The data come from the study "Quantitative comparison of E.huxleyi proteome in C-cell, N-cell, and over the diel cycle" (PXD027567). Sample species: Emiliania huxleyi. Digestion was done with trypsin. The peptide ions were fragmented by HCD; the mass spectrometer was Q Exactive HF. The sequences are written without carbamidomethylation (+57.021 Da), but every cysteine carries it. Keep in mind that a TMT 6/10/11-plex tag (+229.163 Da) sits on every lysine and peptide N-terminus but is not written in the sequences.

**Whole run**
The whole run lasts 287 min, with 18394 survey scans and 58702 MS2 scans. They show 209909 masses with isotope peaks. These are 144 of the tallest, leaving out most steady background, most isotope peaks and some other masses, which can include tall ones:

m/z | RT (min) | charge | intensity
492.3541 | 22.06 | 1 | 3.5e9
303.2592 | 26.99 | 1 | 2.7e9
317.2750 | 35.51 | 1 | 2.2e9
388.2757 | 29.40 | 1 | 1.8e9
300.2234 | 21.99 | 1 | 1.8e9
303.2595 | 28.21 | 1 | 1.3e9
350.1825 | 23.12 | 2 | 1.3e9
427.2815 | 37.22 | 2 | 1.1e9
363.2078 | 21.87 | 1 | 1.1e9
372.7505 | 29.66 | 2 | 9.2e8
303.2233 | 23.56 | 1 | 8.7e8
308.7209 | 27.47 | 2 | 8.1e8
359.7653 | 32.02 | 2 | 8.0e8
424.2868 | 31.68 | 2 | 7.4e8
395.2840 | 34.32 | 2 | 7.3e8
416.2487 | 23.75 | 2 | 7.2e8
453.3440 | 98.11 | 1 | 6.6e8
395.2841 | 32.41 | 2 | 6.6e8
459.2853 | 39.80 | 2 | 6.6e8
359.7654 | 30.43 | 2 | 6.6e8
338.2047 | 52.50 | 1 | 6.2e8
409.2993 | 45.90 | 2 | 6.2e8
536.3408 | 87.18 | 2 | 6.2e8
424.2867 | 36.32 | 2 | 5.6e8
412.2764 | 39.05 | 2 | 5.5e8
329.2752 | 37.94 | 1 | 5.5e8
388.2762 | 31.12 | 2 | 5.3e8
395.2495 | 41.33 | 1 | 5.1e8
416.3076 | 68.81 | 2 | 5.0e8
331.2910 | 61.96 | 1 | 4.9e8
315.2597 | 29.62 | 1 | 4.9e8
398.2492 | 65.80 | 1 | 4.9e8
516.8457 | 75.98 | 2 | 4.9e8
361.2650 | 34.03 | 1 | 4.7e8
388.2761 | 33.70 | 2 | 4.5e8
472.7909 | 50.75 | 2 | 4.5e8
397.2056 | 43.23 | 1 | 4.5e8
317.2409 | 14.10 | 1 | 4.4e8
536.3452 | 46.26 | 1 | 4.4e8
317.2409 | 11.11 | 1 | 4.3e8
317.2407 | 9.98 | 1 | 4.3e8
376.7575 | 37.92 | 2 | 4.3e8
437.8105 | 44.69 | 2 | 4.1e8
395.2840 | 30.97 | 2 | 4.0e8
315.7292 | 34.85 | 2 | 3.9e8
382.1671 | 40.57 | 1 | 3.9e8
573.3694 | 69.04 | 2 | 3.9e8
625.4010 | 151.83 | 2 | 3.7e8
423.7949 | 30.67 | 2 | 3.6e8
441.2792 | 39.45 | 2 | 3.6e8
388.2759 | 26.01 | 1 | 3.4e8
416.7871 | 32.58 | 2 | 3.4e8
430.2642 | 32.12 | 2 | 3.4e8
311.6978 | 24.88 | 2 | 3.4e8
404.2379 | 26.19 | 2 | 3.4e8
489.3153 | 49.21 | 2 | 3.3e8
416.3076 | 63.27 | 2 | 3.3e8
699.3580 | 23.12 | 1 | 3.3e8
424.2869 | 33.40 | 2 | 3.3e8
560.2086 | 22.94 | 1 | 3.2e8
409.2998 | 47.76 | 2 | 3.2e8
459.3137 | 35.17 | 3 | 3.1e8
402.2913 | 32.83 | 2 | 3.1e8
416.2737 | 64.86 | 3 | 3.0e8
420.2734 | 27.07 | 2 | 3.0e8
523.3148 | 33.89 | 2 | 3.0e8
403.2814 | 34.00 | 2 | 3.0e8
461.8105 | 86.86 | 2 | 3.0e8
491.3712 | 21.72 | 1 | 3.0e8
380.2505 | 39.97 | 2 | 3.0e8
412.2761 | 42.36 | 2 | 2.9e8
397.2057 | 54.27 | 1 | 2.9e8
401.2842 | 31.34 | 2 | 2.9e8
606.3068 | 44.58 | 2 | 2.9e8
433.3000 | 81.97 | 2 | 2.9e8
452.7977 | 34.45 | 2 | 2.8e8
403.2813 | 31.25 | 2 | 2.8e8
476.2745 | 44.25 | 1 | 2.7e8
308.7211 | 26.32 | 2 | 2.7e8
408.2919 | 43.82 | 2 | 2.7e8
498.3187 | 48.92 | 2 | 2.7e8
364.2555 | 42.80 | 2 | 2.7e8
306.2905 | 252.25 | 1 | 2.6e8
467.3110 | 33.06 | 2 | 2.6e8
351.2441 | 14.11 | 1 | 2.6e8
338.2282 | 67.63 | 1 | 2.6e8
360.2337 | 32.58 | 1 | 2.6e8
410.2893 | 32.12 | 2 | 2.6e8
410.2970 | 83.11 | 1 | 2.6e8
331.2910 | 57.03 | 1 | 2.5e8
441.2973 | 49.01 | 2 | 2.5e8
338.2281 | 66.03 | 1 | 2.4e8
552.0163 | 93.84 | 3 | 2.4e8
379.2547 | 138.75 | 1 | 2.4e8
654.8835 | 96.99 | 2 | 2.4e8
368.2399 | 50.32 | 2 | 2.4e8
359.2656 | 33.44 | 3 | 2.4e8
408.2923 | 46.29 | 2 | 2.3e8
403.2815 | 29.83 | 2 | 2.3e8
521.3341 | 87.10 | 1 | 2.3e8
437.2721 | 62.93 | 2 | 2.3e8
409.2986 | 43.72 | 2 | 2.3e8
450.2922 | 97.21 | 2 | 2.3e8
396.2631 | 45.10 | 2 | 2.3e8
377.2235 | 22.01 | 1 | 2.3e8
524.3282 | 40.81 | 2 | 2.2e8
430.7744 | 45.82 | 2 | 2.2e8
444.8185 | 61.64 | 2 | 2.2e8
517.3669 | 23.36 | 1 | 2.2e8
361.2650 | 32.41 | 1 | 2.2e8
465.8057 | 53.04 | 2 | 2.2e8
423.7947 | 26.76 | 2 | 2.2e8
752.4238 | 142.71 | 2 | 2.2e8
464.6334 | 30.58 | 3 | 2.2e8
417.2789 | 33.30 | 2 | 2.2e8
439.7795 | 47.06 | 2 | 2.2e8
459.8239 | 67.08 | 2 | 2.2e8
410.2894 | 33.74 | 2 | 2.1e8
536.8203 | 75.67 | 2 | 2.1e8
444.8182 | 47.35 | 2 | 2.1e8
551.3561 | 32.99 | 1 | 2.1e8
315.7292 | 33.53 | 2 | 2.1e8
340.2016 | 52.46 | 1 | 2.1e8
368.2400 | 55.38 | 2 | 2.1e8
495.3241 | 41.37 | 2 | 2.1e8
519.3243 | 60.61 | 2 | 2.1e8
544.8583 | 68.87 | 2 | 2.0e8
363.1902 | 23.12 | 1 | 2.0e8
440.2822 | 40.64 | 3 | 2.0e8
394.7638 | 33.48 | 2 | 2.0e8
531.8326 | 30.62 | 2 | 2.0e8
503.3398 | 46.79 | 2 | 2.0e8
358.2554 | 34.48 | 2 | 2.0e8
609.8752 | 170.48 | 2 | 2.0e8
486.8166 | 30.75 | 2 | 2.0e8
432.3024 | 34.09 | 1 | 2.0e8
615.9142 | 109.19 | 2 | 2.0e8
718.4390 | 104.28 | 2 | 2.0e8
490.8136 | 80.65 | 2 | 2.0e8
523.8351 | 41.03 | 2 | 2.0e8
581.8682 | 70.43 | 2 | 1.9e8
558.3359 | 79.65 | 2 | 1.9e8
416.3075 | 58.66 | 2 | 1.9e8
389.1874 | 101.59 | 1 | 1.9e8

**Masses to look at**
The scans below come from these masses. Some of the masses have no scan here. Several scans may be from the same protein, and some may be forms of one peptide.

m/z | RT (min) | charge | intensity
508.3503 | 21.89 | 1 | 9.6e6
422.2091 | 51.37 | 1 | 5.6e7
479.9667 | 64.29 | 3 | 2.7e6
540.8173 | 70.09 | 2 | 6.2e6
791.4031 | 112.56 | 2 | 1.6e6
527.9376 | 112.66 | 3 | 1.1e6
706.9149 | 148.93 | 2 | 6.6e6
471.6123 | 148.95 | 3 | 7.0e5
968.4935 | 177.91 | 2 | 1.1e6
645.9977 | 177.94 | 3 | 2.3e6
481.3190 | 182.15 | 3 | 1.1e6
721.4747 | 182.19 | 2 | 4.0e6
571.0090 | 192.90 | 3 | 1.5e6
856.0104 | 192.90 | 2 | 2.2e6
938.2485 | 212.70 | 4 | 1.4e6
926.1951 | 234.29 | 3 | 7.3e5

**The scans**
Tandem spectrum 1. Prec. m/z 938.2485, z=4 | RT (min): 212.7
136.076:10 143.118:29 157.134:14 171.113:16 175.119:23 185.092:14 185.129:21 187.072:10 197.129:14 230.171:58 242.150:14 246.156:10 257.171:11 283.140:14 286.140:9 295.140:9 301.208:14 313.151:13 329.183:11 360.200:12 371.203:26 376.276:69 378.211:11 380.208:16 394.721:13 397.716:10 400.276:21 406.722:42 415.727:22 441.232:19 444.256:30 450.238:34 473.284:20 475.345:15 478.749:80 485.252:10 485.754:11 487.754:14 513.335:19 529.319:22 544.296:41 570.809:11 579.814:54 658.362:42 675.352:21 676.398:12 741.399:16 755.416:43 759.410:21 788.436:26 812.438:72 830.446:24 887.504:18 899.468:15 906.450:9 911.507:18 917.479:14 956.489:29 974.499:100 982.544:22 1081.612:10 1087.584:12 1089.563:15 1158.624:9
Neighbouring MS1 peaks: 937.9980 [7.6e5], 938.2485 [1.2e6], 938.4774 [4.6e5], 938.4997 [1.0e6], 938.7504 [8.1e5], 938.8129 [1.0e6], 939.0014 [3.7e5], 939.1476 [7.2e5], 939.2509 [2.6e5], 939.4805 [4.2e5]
Fragment assignments: y_1 +R 175.12, y_2 +A 246.16, y_3 +N 360.20, y_4 +L 473.28, y_7 +PGQ 755.42, y_7++ 378.21, y_8 +G 812.44, y_8++ 406.72, y_9 +V 911.51, y_10 +A 982.54, y_11 +V 1081.61, b_1 +A 301.21, b_2 +V 400.28, b_3 +E 529.32, b_4 +E 658.36, b_5 +T 759.41, b_6 +A 830.45, b_7 +S 917.48, b_8 +G 974.50, b_9 +I 1087.58, b_10 +A 1158.62, b_5-H2O 741.40, b_7-H2O 899.47, b_8-H2O 956.49, internal GI-CO 143.12, internal IA-CO 157.13, internal GI 171.11, internal PS 185.09, internal IA 185.13, internal GE 187.07, internal QL 242.15, internal PGQ 283.14, internal LGD 286.14, internal PSQ-H2O 295.14, internal PSQ 313.15, internal ASGI 329.18, whole tag 230.17
Top candidate: AVEETASGIALAGLGDSGELPSQGEVVAVGPGQLNAR with an M+1 precursor [secure, 99%]

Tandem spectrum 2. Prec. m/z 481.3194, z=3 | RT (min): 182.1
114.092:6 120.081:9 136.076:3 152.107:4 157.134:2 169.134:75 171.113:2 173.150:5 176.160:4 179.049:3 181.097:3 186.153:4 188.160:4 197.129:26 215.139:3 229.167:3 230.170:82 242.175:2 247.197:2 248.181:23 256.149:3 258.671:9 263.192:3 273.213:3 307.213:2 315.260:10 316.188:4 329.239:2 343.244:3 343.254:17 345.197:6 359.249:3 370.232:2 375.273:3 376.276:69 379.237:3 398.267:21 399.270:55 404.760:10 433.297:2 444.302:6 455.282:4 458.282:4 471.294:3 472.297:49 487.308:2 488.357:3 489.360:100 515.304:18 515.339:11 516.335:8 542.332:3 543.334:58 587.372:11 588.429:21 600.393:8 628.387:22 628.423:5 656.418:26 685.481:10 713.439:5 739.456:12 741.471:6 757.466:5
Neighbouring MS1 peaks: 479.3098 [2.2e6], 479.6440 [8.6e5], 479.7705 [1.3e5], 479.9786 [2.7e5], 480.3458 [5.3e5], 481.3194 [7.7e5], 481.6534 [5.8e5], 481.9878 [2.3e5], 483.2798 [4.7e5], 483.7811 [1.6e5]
Fragment assignments: y_1 +K 376.28, y_2 +L 489.36, y_3 +V 588.43, y_4 +P 685.48, y_4++ 343.24, b_1 +L 343.25, b_2 +E 472.30, b_3 +A 543.33, b_4 +L 656.42, b_5 +T 757.47, y_1-NH3 359.25, b_5-H2O 739.46, a_1 315.26, a_2 444.30, a_3 515.34, a_4 628.42, internal PV-CO 169.13, internal PV 197.13, internal LT 215.14, whole tag 230.17
Top candidate: LEALTPVLK [secure, 99%]

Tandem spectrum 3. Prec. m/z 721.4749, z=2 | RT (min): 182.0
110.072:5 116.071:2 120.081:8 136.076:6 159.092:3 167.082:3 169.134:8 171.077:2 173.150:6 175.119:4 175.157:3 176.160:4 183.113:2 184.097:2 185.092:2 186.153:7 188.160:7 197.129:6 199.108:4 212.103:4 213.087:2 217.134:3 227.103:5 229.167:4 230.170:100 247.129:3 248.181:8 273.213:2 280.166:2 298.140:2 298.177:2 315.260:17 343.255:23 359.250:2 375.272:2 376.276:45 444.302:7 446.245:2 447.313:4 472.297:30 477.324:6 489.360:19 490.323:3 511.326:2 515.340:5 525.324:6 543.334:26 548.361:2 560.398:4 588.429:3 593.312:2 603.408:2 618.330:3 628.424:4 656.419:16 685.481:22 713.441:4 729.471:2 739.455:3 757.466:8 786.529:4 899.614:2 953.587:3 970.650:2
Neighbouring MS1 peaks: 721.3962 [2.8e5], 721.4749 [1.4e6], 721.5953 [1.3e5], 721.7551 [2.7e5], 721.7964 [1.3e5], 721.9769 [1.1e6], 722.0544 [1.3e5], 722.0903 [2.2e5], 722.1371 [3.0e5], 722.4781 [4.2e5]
The same neutral mass as scan 2, at another charge and at about the same time. The peaks in common include scan 2's b_2, b_3, b_4, b_5, y_1, y_2, y_3 and y_4.
Fragment assignments: y_1 +K 376.28, y_2 +L 489.36, y_3 +V 588.43, y_4 +P 685.48, y_5 +T 786.53, y_6 +L 899.61, y_7 +A 970.65, b_1 +L 343.26, b_2 +E 472.30, b_3 +A 543.33, b_4 +L 656.42, b_5 +T 757.47, b_7 +PV 953.59, y_1-NH3 359.25, b_3-H2O 525.32, b_5-H2O 739.46, a_1 315.26, a_2 444.30, a_3 515.34, a_4 628.42, a_5 729.47, internal PV-CO 169.13, internal PV 197.13, internal TP 199.11, internal TPV-H2O 280.17, internal TPV 298.18, whole tag 230.17
Top candidate: LEALTPVLK [secure, 99%]

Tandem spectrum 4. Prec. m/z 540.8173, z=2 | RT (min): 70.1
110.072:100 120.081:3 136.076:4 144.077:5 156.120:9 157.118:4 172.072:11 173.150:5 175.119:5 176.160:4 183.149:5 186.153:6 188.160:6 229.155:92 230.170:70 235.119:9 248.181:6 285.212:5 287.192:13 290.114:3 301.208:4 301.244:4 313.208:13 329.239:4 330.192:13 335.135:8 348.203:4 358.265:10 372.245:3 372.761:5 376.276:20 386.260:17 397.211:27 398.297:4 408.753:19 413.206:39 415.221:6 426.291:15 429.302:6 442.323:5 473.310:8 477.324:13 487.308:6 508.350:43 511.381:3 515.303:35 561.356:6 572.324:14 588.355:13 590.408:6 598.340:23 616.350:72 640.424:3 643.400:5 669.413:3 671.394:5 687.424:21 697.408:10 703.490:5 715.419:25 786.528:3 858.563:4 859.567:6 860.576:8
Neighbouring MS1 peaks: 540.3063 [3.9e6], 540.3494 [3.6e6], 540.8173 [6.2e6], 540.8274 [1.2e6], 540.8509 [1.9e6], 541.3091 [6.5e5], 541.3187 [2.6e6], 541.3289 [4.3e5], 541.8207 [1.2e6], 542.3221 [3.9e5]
Fragment assignments: y_2 +PL 229.16, b_1 +G 287.19, b_2 +V 386.26, b_3 +E 515.30, b_4 +T 616.35, b_5 +V 715.42, y_3-H2O 348.20, b_4-H2O 598.34, b_5-H2O 697.41, a_2 358.27, a_3 487.31, a_4 588.36, a_5 687.42, internal HP 235.12, imm. H 110.07, whole tag 230.17
Top candidate: GVETVHPL [secure, 98%]

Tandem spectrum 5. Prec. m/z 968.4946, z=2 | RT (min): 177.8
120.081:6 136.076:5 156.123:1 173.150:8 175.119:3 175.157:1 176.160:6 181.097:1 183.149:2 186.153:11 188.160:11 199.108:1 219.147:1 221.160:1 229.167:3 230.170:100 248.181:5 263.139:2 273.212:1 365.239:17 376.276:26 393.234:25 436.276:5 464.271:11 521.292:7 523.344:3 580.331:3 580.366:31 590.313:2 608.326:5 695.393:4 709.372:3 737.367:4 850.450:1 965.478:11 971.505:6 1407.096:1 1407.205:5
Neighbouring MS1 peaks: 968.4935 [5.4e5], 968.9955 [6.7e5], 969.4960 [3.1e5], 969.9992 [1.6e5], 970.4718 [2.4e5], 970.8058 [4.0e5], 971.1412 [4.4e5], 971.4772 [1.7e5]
Fragment assignments: y_1 +K 376.28, y_2 +F 523.34, y_3 +G 580.37, y_4 +D 695.39, y_6 +FE 971.51, b_1 +Y 393.23, b_2 +A 464.27, b_3 +G 521.29, b_4 +S 608.33, b_5 +E 737.37, b_6 +L 850.45, b_7 +D 965.48, b_4-H2O 590.31, a_1 365.24, a_2 436.28, a_4 580.33, a_5 709.37, imm. F 120.08, imm. Y 136.08, whole tag 230.17
Top candidate: YAGSELDFEDGFK [secure, 99%]

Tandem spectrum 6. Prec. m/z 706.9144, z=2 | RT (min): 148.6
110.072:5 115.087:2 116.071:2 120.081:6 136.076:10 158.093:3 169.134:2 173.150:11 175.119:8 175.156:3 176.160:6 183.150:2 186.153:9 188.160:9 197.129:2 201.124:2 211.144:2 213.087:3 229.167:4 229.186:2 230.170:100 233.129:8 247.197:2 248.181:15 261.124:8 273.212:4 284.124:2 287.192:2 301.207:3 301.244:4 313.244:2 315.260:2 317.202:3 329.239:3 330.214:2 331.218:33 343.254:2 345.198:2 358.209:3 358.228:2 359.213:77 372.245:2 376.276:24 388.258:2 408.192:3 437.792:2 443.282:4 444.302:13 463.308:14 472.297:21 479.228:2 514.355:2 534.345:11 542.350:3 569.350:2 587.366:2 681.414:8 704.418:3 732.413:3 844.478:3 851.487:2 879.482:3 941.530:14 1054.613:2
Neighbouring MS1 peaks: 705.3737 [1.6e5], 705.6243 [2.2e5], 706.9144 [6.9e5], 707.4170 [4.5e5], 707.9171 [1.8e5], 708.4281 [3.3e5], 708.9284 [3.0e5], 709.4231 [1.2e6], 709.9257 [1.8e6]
Fragment assignments: y_1 +K 376.28, y_2 +S 463.31, y_3 +A 534.35, y_4 +F 681.41, y_5 +Y 844.48, y_6 +P 941.53, y_7 +L 1054.61, b_1 +E 359.21, b_2 +L 472.30, b_3 +P 569.35, b_4 +Y 732.41, b_5 +F 879.48, a_1 331.22, a_2 444.30, a_4 704.42, a_5 851.49, internal LP-CO 183.15, internal LP 211.14, internal PY-CO 233.13, internal PY 261.12, internal PYF 408.19, internal PYFA 479.23, imm. F 120.08, imm. Y 136.08, whole tag 230.17
Top candidate: ELPYFASK [secure, 99%]

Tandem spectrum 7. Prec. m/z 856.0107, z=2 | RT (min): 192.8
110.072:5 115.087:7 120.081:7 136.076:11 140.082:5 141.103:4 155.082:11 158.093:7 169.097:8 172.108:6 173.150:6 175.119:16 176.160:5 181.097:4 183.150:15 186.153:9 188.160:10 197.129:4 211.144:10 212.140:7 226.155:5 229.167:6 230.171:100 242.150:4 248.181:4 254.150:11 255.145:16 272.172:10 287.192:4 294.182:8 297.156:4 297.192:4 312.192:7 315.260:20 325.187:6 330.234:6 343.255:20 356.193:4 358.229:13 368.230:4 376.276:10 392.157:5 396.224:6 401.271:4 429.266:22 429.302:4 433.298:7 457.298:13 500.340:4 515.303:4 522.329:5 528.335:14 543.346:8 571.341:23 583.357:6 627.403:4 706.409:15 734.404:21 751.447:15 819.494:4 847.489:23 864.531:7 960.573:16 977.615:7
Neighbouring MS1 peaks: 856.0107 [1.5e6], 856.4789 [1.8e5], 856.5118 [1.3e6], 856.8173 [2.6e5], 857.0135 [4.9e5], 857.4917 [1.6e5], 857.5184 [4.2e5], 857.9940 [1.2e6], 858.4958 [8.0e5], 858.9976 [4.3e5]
Fragment assignments: y_1 +R 175.12, y_2 +P 272.17, y_5 +PLT 583.36, y_7 +PA 751.45, y_8 +L 864.53, y_9 +L 977.62, b_1 +L 343.26, b_2 +N 457.30, b_3 +N 571.34, b_4 +Y 734.40, b_5 +L 847.49, b_6 +L 960.57, y_1-NH3 158.09, y_2-NH3 255.15, y_3-NH3 356.19, a_1 315.26, a_2 429.30, a_3 543.35, a_4 706.41, a_5 819.49, internal PLT-H2O 294.18, internal PLT 312.19, internal NNY 392.16, imm. Y 136.08, whole tag 230.17
Top candidate: LNNYLLPAPLTPR [secure, 99%]

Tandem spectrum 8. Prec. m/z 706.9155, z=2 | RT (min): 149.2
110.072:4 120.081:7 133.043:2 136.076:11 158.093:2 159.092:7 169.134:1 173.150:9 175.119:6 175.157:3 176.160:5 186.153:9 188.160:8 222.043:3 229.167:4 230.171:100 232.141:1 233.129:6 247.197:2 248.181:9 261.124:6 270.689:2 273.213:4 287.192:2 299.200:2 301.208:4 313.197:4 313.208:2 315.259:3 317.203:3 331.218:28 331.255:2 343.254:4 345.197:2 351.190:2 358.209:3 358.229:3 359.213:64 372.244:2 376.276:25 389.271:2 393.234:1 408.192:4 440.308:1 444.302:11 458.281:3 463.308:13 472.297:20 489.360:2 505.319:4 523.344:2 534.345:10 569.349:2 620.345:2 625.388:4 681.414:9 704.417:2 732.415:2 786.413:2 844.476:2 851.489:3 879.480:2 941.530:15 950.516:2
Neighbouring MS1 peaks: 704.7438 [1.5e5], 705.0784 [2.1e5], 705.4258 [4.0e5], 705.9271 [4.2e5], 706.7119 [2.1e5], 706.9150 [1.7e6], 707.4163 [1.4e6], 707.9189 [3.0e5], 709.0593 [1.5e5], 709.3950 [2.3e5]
Same precursor as scan 6. Recurring here: that scan's b_4, b_5, y_1, y_2, y_3, y_4, y_5 and y_6.
Fragment assignments: y_1 +K 376.28, y_2 +S 463.31, y_3 +A 534.35, y_4 +F 681.41, y_5 +Y 844.48, y_6 +P 941.53, b_1 +E 359.21, b_2 +L 472.30, b_3 +P 569.35, b_4 +Y 732.42, b_5 +F 879.48, b_6 +A 950.52, a_1 331.22, a_2 444.30, a_4 704.42, a_5 851.49, internal PY-CO 233.13, internal PY 261.12, internal PYF 408.19, imm. F 120.08, imm. Y 136.08, whole tag 230.17
Top candidate: ELPYFASK [secure, 99%]

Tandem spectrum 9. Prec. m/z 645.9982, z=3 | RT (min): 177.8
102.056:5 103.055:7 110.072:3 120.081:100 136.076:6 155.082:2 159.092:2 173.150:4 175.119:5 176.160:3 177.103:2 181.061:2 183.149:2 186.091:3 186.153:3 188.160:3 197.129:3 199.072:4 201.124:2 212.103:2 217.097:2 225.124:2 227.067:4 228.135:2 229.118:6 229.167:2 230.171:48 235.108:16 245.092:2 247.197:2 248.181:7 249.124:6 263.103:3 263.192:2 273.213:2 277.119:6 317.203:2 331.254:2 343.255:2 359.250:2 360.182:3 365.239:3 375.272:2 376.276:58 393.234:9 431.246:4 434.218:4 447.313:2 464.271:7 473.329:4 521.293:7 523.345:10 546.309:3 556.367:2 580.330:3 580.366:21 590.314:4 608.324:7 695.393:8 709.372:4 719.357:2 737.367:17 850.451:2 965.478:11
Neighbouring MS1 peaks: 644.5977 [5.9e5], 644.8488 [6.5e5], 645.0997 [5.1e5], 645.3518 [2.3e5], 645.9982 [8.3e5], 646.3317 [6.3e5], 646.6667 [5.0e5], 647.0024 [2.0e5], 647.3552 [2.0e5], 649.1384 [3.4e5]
The same neutral mass as scan 5, in a different charge state and at about the same time. The peaks in common include that scan's b_4, b_5, b_6, b_7, y_1, y_2, y_3 and y_4.
Fragment assignments: y_1 +K 376.28, y_2 +F 523.35, y_3 +G 580.37, y_4 +D 695.39, b_1 +Y 393.23, b_2 +A 464.27, b_3 +G 521.29, b_4 +S 608.32, b_5 +E 737.37, b_6 +L 850.45, b_7 +D 965.48, y_1-NH3 359.25, b_4-H2O 590.31, b_5-H2O 719.36, a_1 365.24, a_4 580.33, a_5 709.37, internal LD-CO 201.12, internal LD 229.12, internal DF-CO 235.11, internal FE-CO 249.12, internal DF 263.10, internal FE 277.12, imm. E 102.06, imm. F 120.08, imm. Y 136.08, whole tag 230.17
Top candidate: YAGSELDFEDGFK [secure, 99%]

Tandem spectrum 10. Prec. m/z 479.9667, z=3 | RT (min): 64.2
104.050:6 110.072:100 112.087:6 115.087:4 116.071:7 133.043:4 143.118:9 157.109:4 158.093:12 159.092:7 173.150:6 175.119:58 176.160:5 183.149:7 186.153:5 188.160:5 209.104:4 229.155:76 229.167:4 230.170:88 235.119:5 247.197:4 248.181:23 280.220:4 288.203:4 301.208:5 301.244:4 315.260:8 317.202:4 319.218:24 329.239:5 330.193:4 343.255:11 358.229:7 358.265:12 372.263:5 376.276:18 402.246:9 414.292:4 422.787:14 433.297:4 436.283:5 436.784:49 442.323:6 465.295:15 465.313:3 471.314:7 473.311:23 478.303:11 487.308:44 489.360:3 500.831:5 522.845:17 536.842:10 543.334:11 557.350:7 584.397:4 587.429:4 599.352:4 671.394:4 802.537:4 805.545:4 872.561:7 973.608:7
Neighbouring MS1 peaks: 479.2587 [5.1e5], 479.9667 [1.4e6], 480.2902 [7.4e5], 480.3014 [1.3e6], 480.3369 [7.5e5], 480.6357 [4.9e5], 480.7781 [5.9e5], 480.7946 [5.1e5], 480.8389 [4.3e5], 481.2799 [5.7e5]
Against scan 4, the neutral mass is about 357.26 Da heavier. The peaks in common include that scan's y_2. Moved by the same mass: scan 4's b_3 to 872.56 (b_4 here), b_4 to 973.61 (b_5 here).
Fragment assignments: y_2 +PL 229.16, b_1 +K 587.43, b_3++ +GV 372.26, b_4 +E 872.56, b_4++ 436.78, b_5 +T 973.61, b_5++ 487.31, b_6++ +V 536.84, b_5-H2O++ 478.30, imm. H 110.07, whole tag 230.17
Top candidate: KGVETVHPL [probable, 95%]

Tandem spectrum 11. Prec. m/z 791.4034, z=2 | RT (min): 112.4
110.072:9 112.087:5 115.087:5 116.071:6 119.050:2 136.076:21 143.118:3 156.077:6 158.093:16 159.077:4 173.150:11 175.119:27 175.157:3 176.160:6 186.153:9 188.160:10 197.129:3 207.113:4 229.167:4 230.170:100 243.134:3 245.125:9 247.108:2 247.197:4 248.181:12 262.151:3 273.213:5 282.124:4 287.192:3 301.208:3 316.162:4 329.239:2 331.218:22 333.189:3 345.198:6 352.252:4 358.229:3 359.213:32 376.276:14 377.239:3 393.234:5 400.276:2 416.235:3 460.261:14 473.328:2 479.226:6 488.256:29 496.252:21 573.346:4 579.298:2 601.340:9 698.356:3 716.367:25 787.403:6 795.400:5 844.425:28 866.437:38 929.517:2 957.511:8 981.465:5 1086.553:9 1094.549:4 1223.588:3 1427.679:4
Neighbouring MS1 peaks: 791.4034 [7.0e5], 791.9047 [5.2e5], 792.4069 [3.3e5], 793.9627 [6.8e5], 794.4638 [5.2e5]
Fragment assignments: y_1 +R 175.12, y_2 +S 262.15, y_3 +A 333.19, y_4 +Y 496.25, y_7 +GIE 795.40, y_8 +A 866.44, y_9 +D 981.47, y_10 +I 1094.55, y_11 +E 1223.59, b_1 +E 359.21, b_2 +E 488.26, b_3 +I 601.34, b_4 +D 716.37, b_5 +A 787.40, b_6 +G 844.43, b_7 +I 957.51, b_8 +E 1086.55, y_1-NH3 158.09, y_2-NH3 245.13, y_3-NH3 316.16, y_4-NH3 479.23, b_4-H2O 698.36, a_1 331.22, a_2 460.26, a_3 573.35, a_7 929.52, internal AS 159.08, internal EI 243.13, imm. R-NH3 112.09, imm. Y 136.08, whole tag 230.17
Top candidate: EEIDAGIEYASR [secure, 99%]

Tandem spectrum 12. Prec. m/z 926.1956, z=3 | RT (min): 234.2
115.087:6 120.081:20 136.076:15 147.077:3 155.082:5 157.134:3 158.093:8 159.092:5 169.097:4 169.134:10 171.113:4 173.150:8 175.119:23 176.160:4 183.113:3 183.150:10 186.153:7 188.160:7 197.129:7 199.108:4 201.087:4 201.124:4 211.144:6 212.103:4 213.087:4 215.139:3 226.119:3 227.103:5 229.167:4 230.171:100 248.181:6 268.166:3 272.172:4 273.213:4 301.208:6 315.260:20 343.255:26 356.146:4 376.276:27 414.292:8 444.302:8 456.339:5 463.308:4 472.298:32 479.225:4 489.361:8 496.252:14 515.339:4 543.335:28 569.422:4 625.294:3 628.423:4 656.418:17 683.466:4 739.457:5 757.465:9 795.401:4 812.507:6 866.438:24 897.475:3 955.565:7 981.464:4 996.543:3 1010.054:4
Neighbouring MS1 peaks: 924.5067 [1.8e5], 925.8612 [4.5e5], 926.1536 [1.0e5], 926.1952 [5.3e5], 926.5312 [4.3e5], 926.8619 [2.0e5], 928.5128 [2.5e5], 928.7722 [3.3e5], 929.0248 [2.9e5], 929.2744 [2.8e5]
Fragment assignments: y_1 +R 175.12, y_4 +YAS 496.25, y_5 +E 625.29, y_7 +GI 795.40, y_8 +A 866.44, y_9 +D 981.46, y_16++ 1010.05, b_1 +L 343.26, b_2 +E 472.30, b_3 +A 543.34, b_4 +L 656.42, b_5 +T 757.47, b_13++ 955.57, y_1-NH3 158.09, y_4-NH3 479.23, b_5-H2O 739.46, a_1 315.26, a_2 444.30, a_3 515.34, a_4 628.42, internal PV-CO 169.13, internal GI 171.11, internal PV 197.13, internal TP 199.11, internal EA 201.09, internal LT 215.14, imm. Y 136.08, whole tag 230.17
Top candidate: LEALTPVLKEEIDAGIEYASR with an M+1 precursor [secure, 99%]

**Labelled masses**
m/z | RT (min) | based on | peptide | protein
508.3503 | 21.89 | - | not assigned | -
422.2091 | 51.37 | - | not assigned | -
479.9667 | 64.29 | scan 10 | KGVETVHPL | Malate dehydrogenase (R1B7T2)
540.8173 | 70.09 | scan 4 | GVETVHPL | Malate dehydrogenase (R1B7T2)
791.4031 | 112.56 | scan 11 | EEIDAGIEYASR | Malate dehydrogenase (R1B7T2)
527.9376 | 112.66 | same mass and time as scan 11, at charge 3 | EEIDAGIEYASR | Malate dehydrogenase (R1B7T2)
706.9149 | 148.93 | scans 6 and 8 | ELPYFASK | Malate dehydrogenase (R1B7T2)
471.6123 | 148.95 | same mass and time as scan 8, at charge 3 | ELPYFASK | Malate dehydrogenase (R1B7T2)
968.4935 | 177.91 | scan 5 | YAGSELDFEDGFK | Chaperonin 10 (A0A7S3RER4)
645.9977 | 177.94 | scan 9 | YAGSELDFEDGFK | Chaperonin 10 (A0A7S3RER4)
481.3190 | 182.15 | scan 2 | LEALTPVLK | Malate dehydrogenase (R1B7T2)
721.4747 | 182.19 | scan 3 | LEALTPVLK | Malate dehydrogenase (R1B7T2)
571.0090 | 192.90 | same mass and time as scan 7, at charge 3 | LNNYLLPAPLTPR | Chaperonin 10 (A0A7S3RER4)
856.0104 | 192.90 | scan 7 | LNNYLLPAPLTPR | Chaperonin 10 (A0A7S3RER4)
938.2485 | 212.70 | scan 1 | AVEETASGIALAGLGDSGELPSQGEVVAVGPGQLNAR with an M+1 precursor | Chaperonin 10 (A0A7S3RER4)
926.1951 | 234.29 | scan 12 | LEALTPVLKEEIDAGIEYASR with an M+1 precursor | Malate dehydrogenase (R1B7T2)

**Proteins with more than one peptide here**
- Scans 1, 5, 7 and 9: 3 peptides of Chaperonin 10 (EHUX00137_LOCUS1152, A0A7S3RER4). These scans cover residues 43-55, 170-206 and 225-237 of its 250 residues.
- Scans 2, 3, 4, 6, 8, 10, 11 and 12: 6 peptides of Malate dehydrogenase (EMIHUDRAFT_448597, R1B7T2). These scans cover residues 271-278, 284-292 and 303-323 of its 339 residues.